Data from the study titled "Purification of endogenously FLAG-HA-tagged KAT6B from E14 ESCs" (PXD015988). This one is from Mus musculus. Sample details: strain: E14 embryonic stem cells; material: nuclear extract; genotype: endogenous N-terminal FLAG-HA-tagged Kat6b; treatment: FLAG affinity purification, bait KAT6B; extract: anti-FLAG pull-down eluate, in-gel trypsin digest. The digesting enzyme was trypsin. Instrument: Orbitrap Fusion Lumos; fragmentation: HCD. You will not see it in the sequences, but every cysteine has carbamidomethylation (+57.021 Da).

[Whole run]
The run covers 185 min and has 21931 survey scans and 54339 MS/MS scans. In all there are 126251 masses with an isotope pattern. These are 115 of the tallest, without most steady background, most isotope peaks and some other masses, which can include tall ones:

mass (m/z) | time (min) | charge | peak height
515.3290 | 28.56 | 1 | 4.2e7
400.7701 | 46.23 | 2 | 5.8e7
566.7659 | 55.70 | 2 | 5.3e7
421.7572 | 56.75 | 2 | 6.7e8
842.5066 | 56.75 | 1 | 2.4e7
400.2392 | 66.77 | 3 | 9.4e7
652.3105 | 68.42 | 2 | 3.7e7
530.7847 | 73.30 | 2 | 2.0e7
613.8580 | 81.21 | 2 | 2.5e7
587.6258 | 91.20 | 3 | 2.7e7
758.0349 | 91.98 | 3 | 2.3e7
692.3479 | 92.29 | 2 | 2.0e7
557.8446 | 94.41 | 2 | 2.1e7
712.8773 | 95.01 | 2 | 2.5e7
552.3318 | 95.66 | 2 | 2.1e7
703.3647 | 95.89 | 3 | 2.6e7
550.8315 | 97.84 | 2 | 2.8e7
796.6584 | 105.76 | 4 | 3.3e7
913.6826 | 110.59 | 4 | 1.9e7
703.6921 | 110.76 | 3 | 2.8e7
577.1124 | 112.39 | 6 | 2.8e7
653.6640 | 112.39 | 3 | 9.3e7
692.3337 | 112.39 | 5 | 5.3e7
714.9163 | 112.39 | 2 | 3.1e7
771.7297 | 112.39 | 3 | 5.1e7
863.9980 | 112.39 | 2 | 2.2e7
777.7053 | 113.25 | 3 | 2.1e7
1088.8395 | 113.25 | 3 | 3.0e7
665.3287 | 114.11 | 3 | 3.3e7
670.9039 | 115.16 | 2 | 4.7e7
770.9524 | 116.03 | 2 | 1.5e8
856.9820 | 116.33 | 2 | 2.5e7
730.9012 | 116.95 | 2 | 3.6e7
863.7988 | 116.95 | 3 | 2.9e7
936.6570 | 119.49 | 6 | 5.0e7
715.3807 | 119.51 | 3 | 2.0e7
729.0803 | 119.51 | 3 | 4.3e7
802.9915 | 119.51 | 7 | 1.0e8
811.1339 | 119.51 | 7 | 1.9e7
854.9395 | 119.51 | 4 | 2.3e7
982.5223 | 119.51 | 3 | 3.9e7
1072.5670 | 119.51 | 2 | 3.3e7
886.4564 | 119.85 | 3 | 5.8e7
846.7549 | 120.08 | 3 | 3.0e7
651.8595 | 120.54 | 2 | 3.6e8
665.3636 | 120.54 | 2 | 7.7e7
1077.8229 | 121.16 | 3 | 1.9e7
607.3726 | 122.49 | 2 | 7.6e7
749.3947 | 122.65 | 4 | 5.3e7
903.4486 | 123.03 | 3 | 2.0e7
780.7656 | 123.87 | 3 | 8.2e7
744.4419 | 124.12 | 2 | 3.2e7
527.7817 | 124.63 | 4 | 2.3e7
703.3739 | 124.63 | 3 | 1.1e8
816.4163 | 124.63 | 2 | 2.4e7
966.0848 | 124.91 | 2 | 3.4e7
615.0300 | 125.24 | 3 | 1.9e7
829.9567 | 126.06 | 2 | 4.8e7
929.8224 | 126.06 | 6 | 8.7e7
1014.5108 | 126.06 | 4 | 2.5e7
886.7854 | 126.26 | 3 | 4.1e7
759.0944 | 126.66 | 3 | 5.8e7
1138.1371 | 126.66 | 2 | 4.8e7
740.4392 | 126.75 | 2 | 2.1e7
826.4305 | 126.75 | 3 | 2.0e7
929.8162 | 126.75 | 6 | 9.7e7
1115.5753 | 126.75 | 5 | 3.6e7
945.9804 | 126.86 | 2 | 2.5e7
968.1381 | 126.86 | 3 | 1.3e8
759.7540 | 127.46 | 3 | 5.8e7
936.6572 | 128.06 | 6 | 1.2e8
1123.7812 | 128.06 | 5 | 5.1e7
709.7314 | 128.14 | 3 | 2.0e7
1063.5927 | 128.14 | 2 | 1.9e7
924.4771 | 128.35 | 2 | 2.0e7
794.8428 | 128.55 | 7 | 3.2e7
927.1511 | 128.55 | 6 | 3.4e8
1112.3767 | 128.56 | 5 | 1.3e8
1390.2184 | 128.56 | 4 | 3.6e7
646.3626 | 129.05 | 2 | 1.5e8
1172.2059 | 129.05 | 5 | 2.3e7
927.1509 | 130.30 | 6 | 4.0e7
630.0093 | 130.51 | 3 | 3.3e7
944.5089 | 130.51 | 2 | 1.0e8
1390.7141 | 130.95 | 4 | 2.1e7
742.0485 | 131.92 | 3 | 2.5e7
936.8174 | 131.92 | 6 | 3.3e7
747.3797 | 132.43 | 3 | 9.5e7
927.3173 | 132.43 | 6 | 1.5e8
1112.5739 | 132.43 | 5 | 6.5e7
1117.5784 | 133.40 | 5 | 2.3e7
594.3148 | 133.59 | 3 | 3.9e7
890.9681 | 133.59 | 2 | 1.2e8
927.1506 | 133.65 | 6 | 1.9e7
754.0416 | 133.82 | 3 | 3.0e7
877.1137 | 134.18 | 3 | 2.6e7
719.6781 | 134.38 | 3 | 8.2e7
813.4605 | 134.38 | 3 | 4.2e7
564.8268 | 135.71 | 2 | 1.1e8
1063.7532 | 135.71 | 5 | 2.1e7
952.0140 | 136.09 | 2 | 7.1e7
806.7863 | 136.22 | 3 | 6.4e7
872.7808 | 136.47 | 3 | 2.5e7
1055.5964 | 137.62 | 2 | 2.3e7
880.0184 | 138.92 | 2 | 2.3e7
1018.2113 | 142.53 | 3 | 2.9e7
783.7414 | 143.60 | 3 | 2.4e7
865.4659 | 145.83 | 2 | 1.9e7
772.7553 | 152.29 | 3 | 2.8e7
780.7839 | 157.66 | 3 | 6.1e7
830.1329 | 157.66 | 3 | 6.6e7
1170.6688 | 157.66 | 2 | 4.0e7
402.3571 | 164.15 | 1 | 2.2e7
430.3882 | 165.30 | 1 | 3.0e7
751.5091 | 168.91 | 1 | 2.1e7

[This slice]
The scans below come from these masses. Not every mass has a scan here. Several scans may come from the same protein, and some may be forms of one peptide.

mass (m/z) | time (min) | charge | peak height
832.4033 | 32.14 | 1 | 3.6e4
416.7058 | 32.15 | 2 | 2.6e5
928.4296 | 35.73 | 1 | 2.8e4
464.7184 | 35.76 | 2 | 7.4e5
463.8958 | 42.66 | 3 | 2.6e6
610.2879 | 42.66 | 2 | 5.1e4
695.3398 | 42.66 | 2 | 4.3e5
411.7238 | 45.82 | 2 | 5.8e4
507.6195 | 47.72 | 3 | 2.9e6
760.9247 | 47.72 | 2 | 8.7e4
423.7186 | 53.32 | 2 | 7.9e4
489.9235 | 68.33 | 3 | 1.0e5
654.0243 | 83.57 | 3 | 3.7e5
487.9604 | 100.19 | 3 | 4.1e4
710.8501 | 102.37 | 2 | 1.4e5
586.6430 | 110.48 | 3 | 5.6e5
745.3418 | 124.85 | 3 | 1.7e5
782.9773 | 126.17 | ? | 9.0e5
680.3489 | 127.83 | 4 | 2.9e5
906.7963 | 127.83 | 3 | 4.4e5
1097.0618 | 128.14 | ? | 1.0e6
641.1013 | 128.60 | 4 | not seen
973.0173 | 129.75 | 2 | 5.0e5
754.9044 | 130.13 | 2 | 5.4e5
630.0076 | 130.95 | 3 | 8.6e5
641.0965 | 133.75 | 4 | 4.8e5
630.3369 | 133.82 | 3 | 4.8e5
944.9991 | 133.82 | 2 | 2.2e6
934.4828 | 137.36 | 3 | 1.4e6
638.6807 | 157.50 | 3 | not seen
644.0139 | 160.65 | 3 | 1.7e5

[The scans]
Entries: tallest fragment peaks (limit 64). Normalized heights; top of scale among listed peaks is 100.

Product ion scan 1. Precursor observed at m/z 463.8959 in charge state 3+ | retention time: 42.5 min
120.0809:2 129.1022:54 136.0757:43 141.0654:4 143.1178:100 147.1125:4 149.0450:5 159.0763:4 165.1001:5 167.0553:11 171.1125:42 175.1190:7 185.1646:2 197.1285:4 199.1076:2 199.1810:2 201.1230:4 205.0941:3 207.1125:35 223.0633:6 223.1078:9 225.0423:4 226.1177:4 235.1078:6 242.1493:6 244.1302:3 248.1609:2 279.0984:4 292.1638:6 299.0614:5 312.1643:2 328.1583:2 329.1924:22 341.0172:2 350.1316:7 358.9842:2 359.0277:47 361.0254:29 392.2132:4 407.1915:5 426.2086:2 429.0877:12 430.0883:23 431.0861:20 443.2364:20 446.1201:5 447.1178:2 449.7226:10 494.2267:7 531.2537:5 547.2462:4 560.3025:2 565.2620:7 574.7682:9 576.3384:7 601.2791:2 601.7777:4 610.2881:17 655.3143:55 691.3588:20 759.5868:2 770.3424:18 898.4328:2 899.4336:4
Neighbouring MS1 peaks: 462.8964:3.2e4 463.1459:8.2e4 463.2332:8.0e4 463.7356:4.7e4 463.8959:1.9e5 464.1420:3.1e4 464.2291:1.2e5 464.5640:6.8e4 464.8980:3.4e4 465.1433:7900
Fragment matches: 175.12 [y1 +R]; 329.19 [y3 +PG]; 165.10 [y3++]; 443.24 [y4 +N]; 655.31 [y6 +PD]; 328.16 [y6++]; 770.34 [y7 +D]; 898.43 [y8 +K]; 449.72 [y8++]; 574.77 [y10++ +SY]; 610.29 [y11++ +A]; 407.19 [y11+++]; 171.11 [b2 +GL]; 242.15 [b3 +A]; 312.16 [y3-NH3]; 426.21 [y4-NH3]; 601.28 [y11-H2O++]; 601.78 [y11-NH3++]; 143.12 [a2]; 141.07 [int. AS-H2O]; 159.08 [int. AS]; 244.13 [int. KD]; 292.16 [int. YK]; 494.23 [int. SYKD]; 136.08 [imm Y]
First choice: GLASYKDPDNPGR (near certain)

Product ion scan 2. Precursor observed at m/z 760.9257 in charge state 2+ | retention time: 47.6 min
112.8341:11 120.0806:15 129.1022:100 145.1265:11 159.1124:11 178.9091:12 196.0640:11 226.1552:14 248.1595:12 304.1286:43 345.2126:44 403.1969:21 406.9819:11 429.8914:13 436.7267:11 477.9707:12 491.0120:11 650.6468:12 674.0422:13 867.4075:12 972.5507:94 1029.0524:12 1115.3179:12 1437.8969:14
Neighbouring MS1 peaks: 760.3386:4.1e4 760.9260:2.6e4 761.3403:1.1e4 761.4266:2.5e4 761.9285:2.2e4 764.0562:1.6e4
Fragment matches: 248.16 [y2 +TK]; 345.21 [y3 +P]; 972.55 [y9]; 129.10 [y1-H2O]; 304.13 [b3-H2O]; 403.20 [b4-H2O]; 226.16 [int. KP]; 120.08 [imm F]
First choice: FSSVKPGTFPKPTK (toss-up)

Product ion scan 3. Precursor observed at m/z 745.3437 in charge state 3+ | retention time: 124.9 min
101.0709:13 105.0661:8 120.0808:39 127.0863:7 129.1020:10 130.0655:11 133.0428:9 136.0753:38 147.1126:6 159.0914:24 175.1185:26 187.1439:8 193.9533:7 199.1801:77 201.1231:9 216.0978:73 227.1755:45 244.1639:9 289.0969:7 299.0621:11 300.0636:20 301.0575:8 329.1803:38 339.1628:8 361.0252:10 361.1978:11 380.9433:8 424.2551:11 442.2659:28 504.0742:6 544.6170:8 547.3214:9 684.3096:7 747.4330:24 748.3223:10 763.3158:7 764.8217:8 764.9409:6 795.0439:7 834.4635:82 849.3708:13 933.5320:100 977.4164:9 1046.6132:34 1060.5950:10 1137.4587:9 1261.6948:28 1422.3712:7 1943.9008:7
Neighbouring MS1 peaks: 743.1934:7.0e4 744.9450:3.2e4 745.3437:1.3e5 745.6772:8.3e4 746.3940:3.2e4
Fragment matches: 175.12 [y1 +R]; 361.20 [y2 +W]; 748.32 [y5 +EEE]; 849.37 [y6 +T]; 1137.46 [y8 +CQ]; 684.31 [b7]; 127.09 [a2]; 101.07 [imm Q]; 133.04 [imm C(cam)]; 159.09 [imm W]
First choice: GPGQGTWWLLCQTEEEWR isolated at M+1 (very likely)

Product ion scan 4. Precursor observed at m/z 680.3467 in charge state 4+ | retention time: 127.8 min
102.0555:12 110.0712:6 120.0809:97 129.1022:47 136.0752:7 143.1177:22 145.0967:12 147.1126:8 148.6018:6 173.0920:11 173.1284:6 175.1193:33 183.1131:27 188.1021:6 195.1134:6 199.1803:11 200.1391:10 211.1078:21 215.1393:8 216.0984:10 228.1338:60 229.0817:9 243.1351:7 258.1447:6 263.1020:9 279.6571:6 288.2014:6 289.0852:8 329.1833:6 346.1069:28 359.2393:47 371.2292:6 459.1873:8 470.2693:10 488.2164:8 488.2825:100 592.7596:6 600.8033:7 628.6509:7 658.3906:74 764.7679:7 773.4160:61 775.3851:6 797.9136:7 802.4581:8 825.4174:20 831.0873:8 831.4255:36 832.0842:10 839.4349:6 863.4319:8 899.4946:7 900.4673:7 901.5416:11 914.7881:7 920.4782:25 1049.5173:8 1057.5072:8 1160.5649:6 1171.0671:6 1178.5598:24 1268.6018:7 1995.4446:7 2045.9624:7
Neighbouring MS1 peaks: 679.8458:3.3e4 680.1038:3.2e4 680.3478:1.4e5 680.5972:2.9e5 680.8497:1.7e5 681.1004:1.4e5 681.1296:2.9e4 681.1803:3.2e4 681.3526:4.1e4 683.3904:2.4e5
Fragment matches: 175.12 [y1 +R]; 288.20 [y2 +L]; 359.24 [y3 +A]; 488.28 [y4 +E]; 658.39 [y6 +GL]; 773.42 [y7 +D]; 920.48 [y8 +F]; 1049.52 [y9 +E]; 1178.56 [y10 +E]; 831.43 [y14++]; 831.09 [y22+++]; 228.13 [b2 +LN]; 329.18 [b3 +T]; 1057.51 [b10]; 470.27 [y4-H2O]; 1160.56 [y10-H2O]; 211.11 [b2-NH3]; 825.42 [b8-H2O]; 200.14 [a2]; 145.10 [int. TA-CO]; 173.09 [int. TA]; 188.10 [int. NT-CO]; 215.14 [int. EI-CO]; 216.10 [int. NT]; 243.14 [int. EI]; 258.14 [int. KE]; 263.10 [int. FD]; 371.23 [int. IKE]; 102.06 [imm E]; 120.08 [imm F]
First choice: LNTAEDAKDVIKEIEEFDGLEALR (very likely)

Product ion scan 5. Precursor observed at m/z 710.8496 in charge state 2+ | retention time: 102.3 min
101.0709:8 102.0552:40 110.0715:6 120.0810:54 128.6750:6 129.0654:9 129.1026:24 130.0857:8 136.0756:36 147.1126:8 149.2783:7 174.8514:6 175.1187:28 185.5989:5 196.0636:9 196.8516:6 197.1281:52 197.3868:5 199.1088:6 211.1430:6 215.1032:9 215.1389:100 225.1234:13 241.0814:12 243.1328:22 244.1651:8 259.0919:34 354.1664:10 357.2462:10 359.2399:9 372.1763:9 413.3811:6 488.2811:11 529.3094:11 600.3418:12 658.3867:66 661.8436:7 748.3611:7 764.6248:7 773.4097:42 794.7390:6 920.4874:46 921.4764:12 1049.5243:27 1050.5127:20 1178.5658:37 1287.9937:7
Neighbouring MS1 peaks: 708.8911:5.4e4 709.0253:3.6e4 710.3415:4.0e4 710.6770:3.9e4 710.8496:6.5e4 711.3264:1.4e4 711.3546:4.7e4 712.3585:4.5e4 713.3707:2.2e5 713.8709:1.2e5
Against scan 4, this peptide measures about 1297.67 Da lighter. Shared peaks include scan 4's y1, y3, y4, y6, y7, y8, y9 and y10.
Fragment matches: 175.12 [y1 +R]; 359.24 [y3 +AL]; 488.28 [y4 +E]; 658.39 [y6 +GL]; 773.41 [y7 +D]; 920.49 [y8 +F]; 1049.52 [y9 +E]; 1178.57 [y10 +E]; 243.13 [b2 +EI]; 372.18 [b3 +E]; 225.12 [b2-H2O]; 354.17 [b3-H2O]; 102.06 [a1]; 215.14 [a2]; 241.08 [int. EE-H2O]; 259.09 [int. EE]; 120.08 [imm F]
First choice: EIEEFDGLEALR (near certain)

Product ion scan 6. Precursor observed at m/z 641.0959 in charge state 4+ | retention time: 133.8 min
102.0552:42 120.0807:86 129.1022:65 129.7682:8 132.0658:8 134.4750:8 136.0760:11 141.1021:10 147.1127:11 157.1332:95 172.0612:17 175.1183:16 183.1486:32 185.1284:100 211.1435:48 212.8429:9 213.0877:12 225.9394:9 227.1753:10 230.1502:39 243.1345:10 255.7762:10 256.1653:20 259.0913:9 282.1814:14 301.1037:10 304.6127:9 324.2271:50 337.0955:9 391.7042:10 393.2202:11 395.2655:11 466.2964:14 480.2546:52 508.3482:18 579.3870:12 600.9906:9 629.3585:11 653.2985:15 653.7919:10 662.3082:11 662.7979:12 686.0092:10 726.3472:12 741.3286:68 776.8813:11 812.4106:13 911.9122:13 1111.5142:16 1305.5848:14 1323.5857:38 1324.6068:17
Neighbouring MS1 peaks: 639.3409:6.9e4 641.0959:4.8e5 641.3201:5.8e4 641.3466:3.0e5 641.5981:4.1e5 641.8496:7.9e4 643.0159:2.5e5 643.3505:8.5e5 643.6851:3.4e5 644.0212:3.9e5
Fragment matches: 175.12 [y1 +R]; 393.22 [y3 +FA]; 480.25 [y4 +S]; 741.33 [y6 +TC]; 1111.51 [y10]; 1323.59 [y12 +PN(deam)]; 662.31 [y12++]; 726.35 [y13++ +K]; 776.88 [y14++ +T]; 185.13 [b2 +AL]; 256.17 [b3 +A]; 466.30 [b5 +PL]; 579.39 [b6 +L]; 1305.58 [y12-H2O]; 653.30 [y12-H2O++]; 653.79 [y12-NH3++]; 157.13 [a2]; 183.15 [int. PL-CO]; 211.14 [int. PL]; 213.09 [int. PN(deam)]; 227.18 [int. LL]; 230.15 [int. TK]; 243.13 [int. LE]; 282.18 [int. LAP]; 324.23 [int. PLL]; 395.27 [int. LAPL]; 508.35 [int. PLLLA]; 102.06 [imm E]; 120.08 [imm F]
First choice: ALAPLLLAFVTKPN(deam)GALETCSFAR (very likely)

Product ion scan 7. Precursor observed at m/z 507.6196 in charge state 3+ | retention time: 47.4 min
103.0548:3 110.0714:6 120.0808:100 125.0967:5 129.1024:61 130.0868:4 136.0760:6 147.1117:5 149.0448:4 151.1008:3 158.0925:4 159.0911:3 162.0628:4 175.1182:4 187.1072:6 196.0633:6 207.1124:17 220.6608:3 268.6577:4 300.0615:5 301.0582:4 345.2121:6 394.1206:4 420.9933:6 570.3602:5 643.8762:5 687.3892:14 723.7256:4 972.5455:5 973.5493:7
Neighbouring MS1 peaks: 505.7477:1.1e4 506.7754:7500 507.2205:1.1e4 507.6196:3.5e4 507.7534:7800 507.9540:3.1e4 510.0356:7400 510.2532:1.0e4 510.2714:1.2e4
Fragment matches: 147.11 [y1 +K]; 345.21 [y3 +PT]; 570.36 [y5 +PK]; 972.55 [y9]; 643.88 [y12++ +SVK]; 687.39 [y13++ +S]; 129.10 [y1-H2O]; 130.09 [y1-NH3]; 207.11 [a2]; 187.11 [int. SV]; 120.08 [imm F]
First choice: FSSVKPGTFPKPTK (very likely)

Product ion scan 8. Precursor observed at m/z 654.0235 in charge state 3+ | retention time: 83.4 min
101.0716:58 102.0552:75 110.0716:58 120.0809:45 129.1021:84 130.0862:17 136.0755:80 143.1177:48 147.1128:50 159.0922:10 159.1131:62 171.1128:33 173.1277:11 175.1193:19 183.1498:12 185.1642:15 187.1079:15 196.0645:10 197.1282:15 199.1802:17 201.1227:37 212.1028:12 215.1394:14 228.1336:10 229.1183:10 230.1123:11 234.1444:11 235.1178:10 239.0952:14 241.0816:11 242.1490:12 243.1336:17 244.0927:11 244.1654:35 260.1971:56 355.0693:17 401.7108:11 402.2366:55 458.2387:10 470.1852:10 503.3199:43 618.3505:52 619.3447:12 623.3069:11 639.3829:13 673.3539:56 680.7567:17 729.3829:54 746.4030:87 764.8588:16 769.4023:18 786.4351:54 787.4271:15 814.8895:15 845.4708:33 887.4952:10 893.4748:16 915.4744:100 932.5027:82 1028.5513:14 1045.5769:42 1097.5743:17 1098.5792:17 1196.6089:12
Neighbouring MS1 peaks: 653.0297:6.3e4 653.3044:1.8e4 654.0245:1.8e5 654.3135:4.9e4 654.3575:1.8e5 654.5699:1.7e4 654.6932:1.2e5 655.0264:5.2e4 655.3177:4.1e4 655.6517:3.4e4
Fragment matches: 147.11 [y1 +K]; 260.20 [y2 +L]; 503.32 [y5 +GSV]; 618.35 [y6 +D]; 746.40 [y7 +Q]; 845.47 [y8 +V]; 932.50 [y9 +S]; 1045.58 [y10 +L]; 673.35 [b6]; 786.44 [b7 +L]; 915.47 [b8 +E]; 458.24 [b8++]; 1028.55 [b9 +L]; 729.38 [b13++]; 129.10 [y1-H2O]; 130.09 [y1-NH3]; 215.14 [y4-NH3++]; 769.40 [b7-NH3]; 1097.57 [b10-H2O]; 1098.58 [b10-NH3]; 159.11 [int. VS-CO]; 173.13 [int. TV-CO]; 187.11 [int. VS]; 201.12 [int. TV]; 228.13 [int. VQ]; 242.15 [int. QL]; 243.13 [int. LE]; 244.09 [int. QD]; 101.07 [imm Q]; 102.06 [imm E]
First choice: KTVSEQLELSVQDGSVLK (near certain)

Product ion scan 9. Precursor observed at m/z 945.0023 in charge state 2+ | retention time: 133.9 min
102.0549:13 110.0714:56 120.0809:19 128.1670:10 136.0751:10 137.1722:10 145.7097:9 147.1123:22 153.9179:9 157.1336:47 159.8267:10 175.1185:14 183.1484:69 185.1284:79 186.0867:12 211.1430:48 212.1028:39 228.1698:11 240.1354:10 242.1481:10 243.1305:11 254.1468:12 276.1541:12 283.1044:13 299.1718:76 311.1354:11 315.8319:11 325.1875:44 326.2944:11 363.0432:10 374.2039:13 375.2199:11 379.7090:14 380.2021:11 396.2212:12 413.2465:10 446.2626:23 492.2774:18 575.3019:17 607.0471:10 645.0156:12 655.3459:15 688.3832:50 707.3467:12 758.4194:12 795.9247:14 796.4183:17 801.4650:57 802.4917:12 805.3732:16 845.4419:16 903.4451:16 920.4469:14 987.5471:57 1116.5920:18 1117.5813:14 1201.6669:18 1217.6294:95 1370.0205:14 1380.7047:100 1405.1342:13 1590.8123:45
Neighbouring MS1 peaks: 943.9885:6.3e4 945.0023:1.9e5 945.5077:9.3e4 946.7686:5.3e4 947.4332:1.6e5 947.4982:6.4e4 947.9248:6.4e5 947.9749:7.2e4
Fragment matches: 147.11 [y1 +K]; 276.15 [y2 +Q(deam)]; 375.22 [y3 +V]; 446.26 [y4 +A]; 575.30 [y5 +E]; 688.38 [y6 +L]; 801.47 [y7 +I]; 987.55 [y8 +W]; 1116.59 [y9 +E]; 1217.63 [y10 +T]; 1380.70 [y11 +Y]; 1590.81 [y13 +PL]; 795.92 [y13++]; 185.13 [b2 +LA]; 299.17 [b3 +N]; 396.22 [b4 +P]; 492.28 [b5-NH3]; 655.35 [b6-NH3]; 157.13 [a2]; 183.15 [int. PL-CO]; 186.09 [int. AN]; 211.14 [int. PL]; 212.10 [int. NP]; 325.19 [int. NPL]; 374.20 [int. PLY]; 102.05 [imm E]; 136.08 [imm Y]
First choice: LANPLYTEWILEAVQ(deam)K (near certain)

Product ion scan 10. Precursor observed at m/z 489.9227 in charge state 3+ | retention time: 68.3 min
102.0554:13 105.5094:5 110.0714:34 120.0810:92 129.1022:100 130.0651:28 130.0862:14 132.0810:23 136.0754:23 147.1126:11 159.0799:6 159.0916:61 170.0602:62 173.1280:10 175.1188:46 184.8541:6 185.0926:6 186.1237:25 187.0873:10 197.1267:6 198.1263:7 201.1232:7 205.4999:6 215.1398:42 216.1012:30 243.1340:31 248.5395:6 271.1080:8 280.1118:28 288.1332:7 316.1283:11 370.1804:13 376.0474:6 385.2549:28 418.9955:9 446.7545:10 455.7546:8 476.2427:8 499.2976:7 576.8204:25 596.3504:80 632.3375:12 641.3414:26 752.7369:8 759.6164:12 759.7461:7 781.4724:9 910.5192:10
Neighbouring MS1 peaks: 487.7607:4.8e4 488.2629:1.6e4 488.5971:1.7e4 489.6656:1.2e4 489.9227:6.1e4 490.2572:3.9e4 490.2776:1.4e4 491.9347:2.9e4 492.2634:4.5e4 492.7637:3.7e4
Fragment matches: 175.12 [y1 +R]; 385.25 [y3 +PL]; 499.30 [y4 +N]; 596.35 [y5 +P]; 781.47 [y7 +GK]; 455.75 [y8++ +E]; 576.82 [y10++ +LE]; 641.34 [y11++ +E]; 316.13 [b2 +WE]; 446.75 [y8-H2O++]; 632.34 [y11-H2O++]; 288.13 [a2]; 102.06 [imm E]; 159.09 [imm W]
First choice: WELEEGKPNPLR (near certain)

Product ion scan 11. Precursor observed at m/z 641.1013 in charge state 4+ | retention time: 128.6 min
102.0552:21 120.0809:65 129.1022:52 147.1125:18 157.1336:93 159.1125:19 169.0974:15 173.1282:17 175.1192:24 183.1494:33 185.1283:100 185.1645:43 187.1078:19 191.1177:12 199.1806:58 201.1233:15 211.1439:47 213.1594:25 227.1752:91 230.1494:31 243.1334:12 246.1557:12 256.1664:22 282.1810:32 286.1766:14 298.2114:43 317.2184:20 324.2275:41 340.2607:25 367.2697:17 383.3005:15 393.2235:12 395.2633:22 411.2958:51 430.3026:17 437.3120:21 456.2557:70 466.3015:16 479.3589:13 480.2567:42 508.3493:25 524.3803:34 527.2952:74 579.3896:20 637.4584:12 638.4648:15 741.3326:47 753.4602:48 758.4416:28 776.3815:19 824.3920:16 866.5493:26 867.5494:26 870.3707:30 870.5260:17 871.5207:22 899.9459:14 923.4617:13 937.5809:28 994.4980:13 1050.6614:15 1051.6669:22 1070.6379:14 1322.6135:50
Fragment matches: 175.12 [y1 +R]; 246.16 [y2 +A]; 393.22 [y3 +F]; 480.26 [y4 +S]; 741.33 [y6 +TC]; 870.37 [y7 +E]; 1322.61 [y12]; 776.38 [y14++ +TK]; 185.13 [b2 +AL]; 256.17 [b3 +A]; 466.30 [b5 +PL]; 579.39 [b6 +L]; 157.13 [a2]; 282.18 [int. LAP]; 298.21 [int. LLA]; 324.23 [int. PLL]; 340.26 [int. LLL]; 395.26 [int. LAPL]; 411.30 [int. LLLA]; 437.31 [int. PLLL]; 508.35 [int. PLLLA]; 102.06 [imm E]; 120.08 [imm F]
First choice: ALAPLLLAFVTKPNGALETCSFAR isolated at M+1 (very likely) / ALAPLLLAFVTKPN(deam)GALETCSFAR (long shot)
Either deamidation, or the instrument picked a heavier isotope.

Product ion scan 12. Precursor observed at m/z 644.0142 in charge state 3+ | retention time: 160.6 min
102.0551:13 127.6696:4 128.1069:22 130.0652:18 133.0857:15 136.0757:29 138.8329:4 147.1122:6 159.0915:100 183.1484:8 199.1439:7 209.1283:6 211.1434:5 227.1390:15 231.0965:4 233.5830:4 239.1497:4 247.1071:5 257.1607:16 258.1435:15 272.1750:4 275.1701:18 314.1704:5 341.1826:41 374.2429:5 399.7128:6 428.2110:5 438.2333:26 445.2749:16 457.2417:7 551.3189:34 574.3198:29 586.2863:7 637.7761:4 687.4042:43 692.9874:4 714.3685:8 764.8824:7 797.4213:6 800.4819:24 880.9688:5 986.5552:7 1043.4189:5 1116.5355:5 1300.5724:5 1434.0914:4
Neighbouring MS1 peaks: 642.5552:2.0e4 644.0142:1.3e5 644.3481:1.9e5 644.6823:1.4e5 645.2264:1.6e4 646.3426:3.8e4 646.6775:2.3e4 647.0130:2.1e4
Fragment matches: 147.11 [y1 +K]; 275.17 [y2 +Q]; 374.24 [y3 +V]; 445.27 [y4 +A]; 574.32 [y5 +E]; 687.40 [y6 +L]; 800.48 [y7 +I]; 986.56 [y8 +W]; 227.14 [b2 +(ac)-LA]; 341.18 [b3 +N]; 438.23 [b4 +P]; 551.32 [b5 +L]; 714.37 [b6 +Y]; 257.16 [y2-H2O]; 258.14 [y2-NH3]; 209.13 [b2-H2O]; 797.42 [b7-H2O]; 128.11 [a1]; 199.14 [a2]; 183.15 [int. PL-CO]; 211.14 [int. PL]; 231.10 [int. TE]; 314.17 [int. LEA]; 428.21 [int. EAVQ]; 102.06 [imm E]; 136.08 [imm Y]; 159.09 [imm W]
First choice: (ac)-LANPLYTEWILEAVQK (very likely)

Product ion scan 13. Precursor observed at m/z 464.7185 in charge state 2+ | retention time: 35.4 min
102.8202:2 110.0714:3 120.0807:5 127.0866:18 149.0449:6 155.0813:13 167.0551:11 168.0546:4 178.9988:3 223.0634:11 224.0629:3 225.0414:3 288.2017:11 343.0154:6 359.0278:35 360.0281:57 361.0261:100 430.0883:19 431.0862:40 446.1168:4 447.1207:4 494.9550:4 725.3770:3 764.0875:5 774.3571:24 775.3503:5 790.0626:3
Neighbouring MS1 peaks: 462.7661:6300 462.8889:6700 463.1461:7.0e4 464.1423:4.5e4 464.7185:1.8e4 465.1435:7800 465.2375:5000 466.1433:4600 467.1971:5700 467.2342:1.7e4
Fragment matches: 288.20 [y2 +LR]; 774.36 [y6]; 155.08 [b2 +GP]; 127.09 [a2]
First choice: GPPCNDLR (very likely)

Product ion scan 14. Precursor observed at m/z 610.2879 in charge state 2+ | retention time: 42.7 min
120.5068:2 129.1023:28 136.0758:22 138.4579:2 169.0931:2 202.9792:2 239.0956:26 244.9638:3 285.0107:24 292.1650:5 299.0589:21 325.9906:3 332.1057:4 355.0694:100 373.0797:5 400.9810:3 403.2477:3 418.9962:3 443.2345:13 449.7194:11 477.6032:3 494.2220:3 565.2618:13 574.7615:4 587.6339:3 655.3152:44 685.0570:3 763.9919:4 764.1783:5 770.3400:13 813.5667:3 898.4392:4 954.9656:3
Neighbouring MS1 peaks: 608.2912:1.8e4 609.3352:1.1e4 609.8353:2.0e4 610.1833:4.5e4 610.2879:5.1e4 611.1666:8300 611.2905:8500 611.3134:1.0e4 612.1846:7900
Against scan 1, this peptide measures about 170.10 Da lighter. The two peak together, so the shorter may have broken off the longer in the ion source. Recurring here: that scan's y4, y6, y7, y8, y8++ and y10++.
Fragment matches: 443.23 [y4]; 655.32 [y6 +PD]; 770.34 [y7 +D]; 898.44 [y8 +K]; 449.72 [y8++]; 574.76 [y10++ +SY]; 565.26 [b5]; 494.22 [int. SYKD]; 136.08 [imm Y]
First choice: ASYKDPDNPGR (near certain)

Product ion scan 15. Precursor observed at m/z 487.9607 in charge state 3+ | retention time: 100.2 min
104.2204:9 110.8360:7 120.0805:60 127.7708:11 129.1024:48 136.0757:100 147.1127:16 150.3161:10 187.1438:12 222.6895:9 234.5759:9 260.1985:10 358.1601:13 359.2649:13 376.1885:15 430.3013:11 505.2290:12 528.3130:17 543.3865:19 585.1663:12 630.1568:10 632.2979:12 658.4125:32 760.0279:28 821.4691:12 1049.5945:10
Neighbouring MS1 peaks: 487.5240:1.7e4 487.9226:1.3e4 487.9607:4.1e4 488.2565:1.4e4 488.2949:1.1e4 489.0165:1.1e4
Fragment matches: 147.11 [y1 +K]; 260.20 [y2 +L]; 359.26 [y3 +V]; 430.30 [y4 +A]; 543.39 [y5 +L]; 658.41 [y6 +D]; 821.47 [y7 +Y]; 528.31 [b6]; 129.10 [y1-H2O]; 136.08 [imm Y]
First choice: KGSLAALYDLAVLK (near certain)

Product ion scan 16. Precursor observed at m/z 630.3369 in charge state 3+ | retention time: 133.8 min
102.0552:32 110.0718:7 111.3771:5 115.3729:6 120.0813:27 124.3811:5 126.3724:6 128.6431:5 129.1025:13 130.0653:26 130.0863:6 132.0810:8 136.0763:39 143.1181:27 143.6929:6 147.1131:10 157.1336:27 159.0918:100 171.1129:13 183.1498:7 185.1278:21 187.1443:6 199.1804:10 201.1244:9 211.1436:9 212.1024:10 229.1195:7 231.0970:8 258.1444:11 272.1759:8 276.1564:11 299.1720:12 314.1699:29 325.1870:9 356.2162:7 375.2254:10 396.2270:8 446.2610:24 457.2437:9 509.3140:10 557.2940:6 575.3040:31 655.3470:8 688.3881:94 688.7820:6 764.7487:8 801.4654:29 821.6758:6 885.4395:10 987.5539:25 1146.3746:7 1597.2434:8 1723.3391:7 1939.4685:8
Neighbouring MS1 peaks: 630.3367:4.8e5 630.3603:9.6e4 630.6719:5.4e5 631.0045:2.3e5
Same neutral mass as scan 9, in a different charge state and at about the same time. Shared peaks include that scan's y1, y2, y3, y4, y5, y6, y7 and y8.
Fragment matches: 147.11 [y1 +K]; 276.16 [y2 +Q(deam)]; 375.23 [y3 +V]; 446.26 [y4 +A]; 575.30 [y5 +E]; 688.39 [y6 +L]; 801.47 [y7 +I]; 987.55 [y8 +W]; 185.13 [b2 +LA]; 299.17 [b3 +N]; 396.23 [b4 +P]; 509.31 [b5 +L]; 129.10 [y1-H2O]; 130.09 [y1-NH3]; 258.14 [y2-H2O]; 557.29 [y5-H2O]; 655.35 [b6-NH3]; 885.44 [b8-NH3]; 157.13 [a2]; 143.12 [int. AV-CO]; 171.11 [int. AV]; 183.15 [int. PL-CO]; 201.12 [int. VQ(deam)-CO]; 211.14 [int. PL]; 212.10 [int. NP]; 229.12 [int. VQ(deam)]; 231.10 [int. TE]; 314.17 [int. LEA]; 325.19 [int. NPL]; 356.22 [int. ILE]; 102.06 [imm E]; 136.08 [imm Y]; 159.09 [imm W]
First choice: LANPLYTEWILEAVQ(deam)K (near certain)

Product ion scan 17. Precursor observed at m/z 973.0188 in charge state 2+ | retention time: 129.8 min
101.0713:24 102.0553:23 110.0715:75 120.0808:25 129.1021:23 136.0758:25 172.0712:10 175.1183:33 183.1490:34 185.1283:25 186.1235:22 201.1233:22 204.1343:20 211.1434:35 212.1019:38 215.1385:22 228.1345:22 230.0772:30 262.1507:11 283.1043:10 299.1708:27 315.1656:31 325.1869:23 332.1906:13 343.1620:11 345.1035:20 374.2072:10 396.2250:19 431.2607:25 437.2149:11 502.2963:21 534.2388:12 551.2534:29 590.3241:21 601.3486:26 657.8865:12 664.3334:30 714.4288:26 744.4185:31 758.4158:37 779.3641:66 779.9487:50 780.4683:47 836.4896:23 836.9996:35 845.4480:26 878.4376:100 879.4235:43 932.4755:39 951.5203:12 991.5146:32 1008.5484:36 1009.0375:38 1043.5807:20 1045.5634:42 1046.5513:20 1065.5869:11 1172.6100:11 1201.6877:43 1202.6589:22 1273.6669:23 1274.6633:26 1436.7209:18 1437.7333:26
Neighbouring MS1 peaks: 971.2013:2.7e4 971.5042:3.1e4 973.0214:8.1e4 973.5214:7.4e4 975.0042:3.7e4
Fragment matches: none made
First choice: unassigned

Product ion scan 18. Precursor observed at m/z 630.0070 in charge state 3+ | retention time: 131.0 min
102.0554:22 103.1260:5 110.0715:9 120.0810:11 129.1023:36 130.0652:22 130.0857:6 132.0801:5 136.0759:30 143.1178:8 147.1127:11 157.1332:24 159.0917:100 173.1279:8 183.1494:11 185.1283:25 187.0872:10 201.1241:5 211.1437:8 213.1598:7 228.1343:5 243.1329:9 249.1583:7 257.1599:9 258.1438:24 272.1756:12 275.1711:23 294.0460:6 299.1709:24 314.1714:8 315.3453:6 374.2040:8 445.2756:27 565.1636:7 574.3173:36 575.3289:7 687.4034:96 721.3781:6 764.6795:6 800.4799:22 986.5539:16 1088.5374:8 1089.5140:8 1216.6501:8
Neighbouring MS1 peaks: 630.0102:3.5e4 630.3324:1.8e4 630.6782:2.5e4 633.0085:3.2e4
Against scan 16, the neutral mass is about 0.99 Da lighter. Recurring here: that scan's b2, b3 and y1. Shifted by that mass: scan 16's y2 to 275.17, y4 to 445.28, y5 to 574.32, y6 to 687.40, y7 to 800.48.
Fragment matches: 147.11 [y1 +K]; 275.17 [y2 +Q]; 445.28 [y4 +AV]; 574.32 [y5 +E]; 687.40 [y6 +L]; 800.48 [y7 +I]; 986.55 [y8 +W]; 1216.65 [y10 +TE]; 185.13 [b2 +LA]; 299.17 [b3 +N]; 1088.54 [b9]; 129.10 [y1-H2O]; 130.09 [y1-NH3]; 257.16 [y2-H2O]; 258.14 [y2-NH3]; 157.13 [a2]; 183.15 [int. PL-CO]; 211.14 [int. PL]; 228.13 [int. VQ]; 243.13 [int. LE]; 314.17 [int. LEA]; 374.20 [int. PLY]; 102.06 [imm E]; 136.08 [imm Y]; 159.09 [imm W]
First choice: LANPLYTEWILEAVQK (very likely)

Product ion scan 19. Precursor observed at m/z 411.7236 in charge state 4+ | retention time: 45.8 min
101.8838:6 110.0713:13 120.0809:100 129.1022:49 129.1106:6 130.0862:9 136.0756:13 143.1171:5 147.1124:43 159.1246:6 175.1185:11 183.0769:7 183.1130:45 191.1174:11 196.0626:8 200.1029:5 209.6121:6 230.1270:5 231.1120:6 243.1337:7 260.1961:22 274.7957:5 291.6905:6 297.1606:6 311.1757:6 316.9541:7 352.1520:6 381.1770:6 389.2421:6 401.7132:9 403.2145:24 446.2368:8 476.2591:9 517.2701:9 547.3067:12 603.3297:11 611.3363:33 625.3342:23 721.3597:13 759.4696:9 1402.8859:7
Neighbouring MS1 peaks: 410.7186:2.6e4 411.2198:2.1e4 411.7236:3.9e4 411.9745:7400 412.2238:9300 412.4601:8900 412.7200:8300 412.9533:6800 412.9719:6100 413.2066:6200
Fragment matches: 147.11 [y1 +K]; 260.20 [y2 +L]; 389.24 [y3 +E]; 200.10 [b2 +AQ]; 129.10 [y1-H2O]; 130.09 [y1-NH3]; 183.08 [b2-NH3]; 120.08 [imm F]
First choice: AQAQIQFVQSGPELK (very likely)

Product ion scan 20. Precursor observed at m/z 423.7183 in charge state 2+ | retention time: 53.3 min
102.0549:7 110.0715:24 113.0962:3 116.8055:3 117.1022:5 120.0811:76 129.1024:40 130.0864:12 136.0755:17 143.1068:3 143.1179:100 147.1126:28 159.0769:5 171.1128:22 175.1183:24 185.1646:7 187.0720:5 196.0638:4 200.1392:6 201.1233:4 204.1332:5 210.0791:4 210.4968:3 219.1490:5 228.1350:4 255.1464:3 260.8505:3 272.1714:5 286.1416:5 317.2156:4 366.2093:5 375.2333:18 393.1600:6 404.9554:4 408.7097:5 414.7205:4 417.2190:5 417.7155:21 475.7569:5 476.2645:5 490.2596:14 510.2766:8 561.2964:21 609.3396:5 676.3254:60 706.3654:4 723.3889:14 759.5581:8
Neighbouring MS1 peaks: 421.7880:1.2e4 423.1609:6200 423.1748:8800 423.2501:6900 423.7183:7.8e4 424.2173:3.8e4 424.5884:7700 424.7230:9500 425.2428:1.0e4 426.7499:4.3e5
Fragment matches: 175.12 [y1 +R]; 375.23 [y3 +SL]; 490.26 [y4 +D]; 561.30 [y5 +A]; 676.33 [y6 +D]; 171.11 [b2 +GL]; 286.14 [b3 +D]; 143.12 [a2]; 159.08 [int. DA-CO]; 187.07 [int. DA]; 201.12 [int. SL]
First choice: GLDADSLR (near certain)

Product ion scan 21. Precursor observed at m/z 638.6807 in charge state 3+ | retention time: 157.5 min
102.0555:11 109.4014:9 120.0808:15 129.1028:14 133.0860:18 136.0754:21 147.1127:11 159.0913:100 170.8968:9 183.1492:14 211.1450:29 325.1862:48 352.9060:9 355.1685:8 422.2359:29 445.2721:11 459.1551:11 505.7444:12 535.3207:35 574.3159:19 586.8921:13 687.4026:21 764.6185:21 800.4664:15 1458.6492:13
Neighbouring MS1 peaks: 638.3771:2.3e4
Compared with scan 18, the neutral mass is about 26.02 Da heavier. Recurring here: scan 18's y1, y4, y5 and y6. Moved by the same mass: scan 18's b2 to 211.15, b3 to 325.19.
Fragment matches: 147.11 [y1 +K]; 445.27 [y4 +AVQ]; 574.32 [y5 +E]; 687.40 [y6 +L]; 211.15 [b2 +(+26)-LA]; 325.19 [b3 +N]; 422.24 [b4 +P]; 535.32 [b5 +L]; 129.10 [y1-H2O]; 183.15 [a2]; 102.06 [imm E]; 136.08 [imm Y]; 159.09 [imm W]
First choice: (+26)-LANPLYTEWILEAVQK (very likely)

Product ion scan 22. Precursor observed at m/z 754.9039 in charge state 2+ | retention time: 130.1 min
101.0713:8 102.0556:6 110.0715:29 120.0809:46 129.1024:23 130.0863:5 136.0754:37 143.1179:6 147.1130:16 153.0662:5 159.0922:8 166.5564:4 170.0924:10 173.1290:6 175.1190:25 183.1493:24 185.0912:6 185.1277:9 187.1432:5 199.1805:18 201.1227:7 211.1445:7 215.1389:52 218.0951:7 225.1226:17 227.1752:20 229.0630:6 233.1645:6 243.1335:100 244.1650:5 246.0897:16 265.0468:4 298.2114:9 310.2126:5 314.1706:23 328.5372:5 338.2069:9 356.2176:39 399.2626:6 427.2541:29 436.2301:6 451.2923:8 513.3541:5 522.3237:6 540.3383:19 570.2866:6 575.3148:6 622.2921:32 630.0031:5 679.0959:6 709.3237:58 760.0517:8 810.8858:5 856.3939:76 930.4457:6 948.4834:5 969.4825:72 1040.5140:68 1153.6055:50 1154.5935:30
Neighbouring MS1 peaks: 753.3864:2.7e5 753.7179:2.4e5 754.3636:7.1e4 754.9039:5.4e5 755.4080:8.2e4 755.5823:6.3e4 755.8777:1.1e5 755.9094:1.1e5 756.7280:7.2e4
Fragment matches: 175.12 [y1 +R]; 436.23 [y3 +NF]; 622.29 [y5 +GE]; 709.32 [y6 +S]; 856.39 [y7 +F]; 969.48 [y8 +L]; 1040.51 [y9 +A]; 1153.61 [y10 +L]; 243.13 [b2 +EL]; 356.22 [b3 +I]; 540.34 [b5 +LA]; 225.12 [b2-H2O]; 338.21 [b3-H2O]; 451.29 [b4-H2O]; 522.32 [b5-H2O]; 102.06 [a1]; 215.14 [a2]; 185.13 [int. LA]; 199.18 [int. LI-CO]; 227.18 [int. LI]; 298.21 [int. ILA]; 120.08 [imm F]
First choice: ELILALFSGENFR (very likely)

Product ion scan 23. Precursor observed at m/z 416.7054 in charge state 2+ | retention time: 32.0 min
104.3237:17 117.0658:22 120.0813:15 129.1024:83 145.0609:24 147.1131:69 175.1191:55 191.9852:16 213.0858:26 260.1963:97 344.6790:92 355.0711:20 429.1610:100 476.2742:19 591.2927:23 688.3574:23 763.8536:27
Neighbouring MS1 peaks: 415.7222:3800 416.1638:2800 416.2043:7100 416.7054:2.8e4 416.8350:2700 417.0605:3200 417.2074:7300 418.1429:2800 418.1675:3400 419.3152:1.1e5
Fragment matches: 147.11 [y1 +K]; 260.20 [y2 +I]; 476.27 [y4 +TD]; 591.29 [y5 +D]; 688.36 [y6 +P]; 344.68 [y6++]; 145.06 [b2 +GS]; 129.10 [y1-H2O]; 117.07 [a2]; 213.09 [int. PD]; 429.16 [int. PDTD]
First choice: GSPDTDIK (near certain)

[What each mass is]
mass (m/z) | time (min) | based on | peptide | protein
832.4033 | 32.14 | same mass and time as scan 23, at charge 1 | GSPDTDIK | a variant or close relative of Kat6b
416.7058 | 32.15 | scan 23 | GSPDTDIK | a variant or close relative of Kat6b
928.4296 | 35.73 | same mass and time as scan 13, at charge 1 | GPPCNDLR | Kat6b
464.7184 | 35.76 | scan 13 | GPPCNDLR | Kat6b
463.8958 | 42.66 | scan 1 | GLASYKDPDNPGR | Kat6b
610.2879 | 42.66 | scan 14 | ASYKDPDNPGR | Kat6b
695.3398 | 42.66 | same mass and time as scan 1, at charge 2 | GLASYKDPDNPGR | Kat6b
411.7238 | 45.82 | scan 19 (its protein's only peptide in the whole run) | AQAQIQFVQSGPELK | Ighv9-2 (rests on one peptide)
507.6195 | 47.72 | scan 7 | FSSVKPGTFPKPTK | Kat6b
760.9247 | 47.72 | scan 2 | FSSVKPGTFPKPTK (uncertain) | Kat6b, if the peptide is right
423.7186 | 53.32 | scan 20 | GLDADSLR | Cecr2
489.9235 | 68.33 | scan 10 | WELEEGKPNPLR | Cecr2
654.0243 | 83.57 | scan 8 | KTVSEQLELSVQDGSVLK | Kat6b
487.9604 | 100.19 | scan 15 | KGSLAALYDLAVLK | Nfrkb
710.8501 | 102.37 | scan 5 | EIEEFDGLEALR | Rangap1
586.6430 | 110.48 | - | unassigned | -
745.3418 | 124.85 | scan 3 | GPGQGTWWLLCQTEEEWR isolated at M+1 | Cecr2
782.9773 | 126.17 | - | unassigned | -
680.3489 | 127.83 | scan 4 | LNTAEDAKDVIKEIEEFDGLEALR | Rangap1
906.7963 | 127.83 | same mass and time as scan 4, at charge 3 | LNTAEDAKDVIKEIEEFDGLEALR | Rangap1
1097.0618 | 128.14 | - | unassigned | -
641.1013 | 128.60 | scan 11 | ALAPLLLAFVTKPNGALETCSFAR isolated at M+1 | Rangap1
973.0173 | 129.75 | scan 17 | unassigned | -
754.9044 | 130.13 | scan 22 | ELILALFSGENFR | Nfrkb
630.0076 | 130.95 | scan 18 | LANPLYTEWILEAVQK | Kat6b
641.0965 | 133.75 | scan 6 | ALAPLLLAFVTKPN(deam)GALETCSFAR | Rangap1
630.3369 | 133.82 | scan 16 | LANPLYTEWILEAVQ(deam)K | Kat6b
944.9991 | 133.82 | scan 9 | LANPLYTEWILEAVQ(deam)K | Kat6b
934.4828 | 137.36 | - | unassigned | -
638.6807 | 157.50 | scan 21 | (+26)-LANPLYTEWILEAVQK | Kat6b
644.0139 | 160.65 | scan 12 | (ac)-LANPLYTEWILEAVQK | Kat6b

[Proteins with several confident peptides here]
- Scans 1, 7, 8, 9, 12, 13, 14, 16, 18, 21 and 23: 7 peptides of Histone acetyltransferase KAT6B (Kat6b, Q8BRB7) or of its close relatives. Scan 2 may belong here too.
- Scans 3, 10 and 20: 3 peptides of Chromatin remodeling regulator CECR2 (Cecr2, E9Q2Z1). These scans cover residues 90-101, 136-143 and 237-254 of its 1453 residues.
- Scans 4, 5, 6 and 11: 3 peptides of Ran GTPase-activating protein 1 (Rangap1, P46061). These scans cover residues 32-55 and 556-579 of its 589 residues.
- Scans 15 and 22: 2 peptides of Nuclear factor related to kappa-B-binding protein (Nfrkb, Q6PIJ4). These scans cover residues 87-99 and 296-309 of its 1296 residues.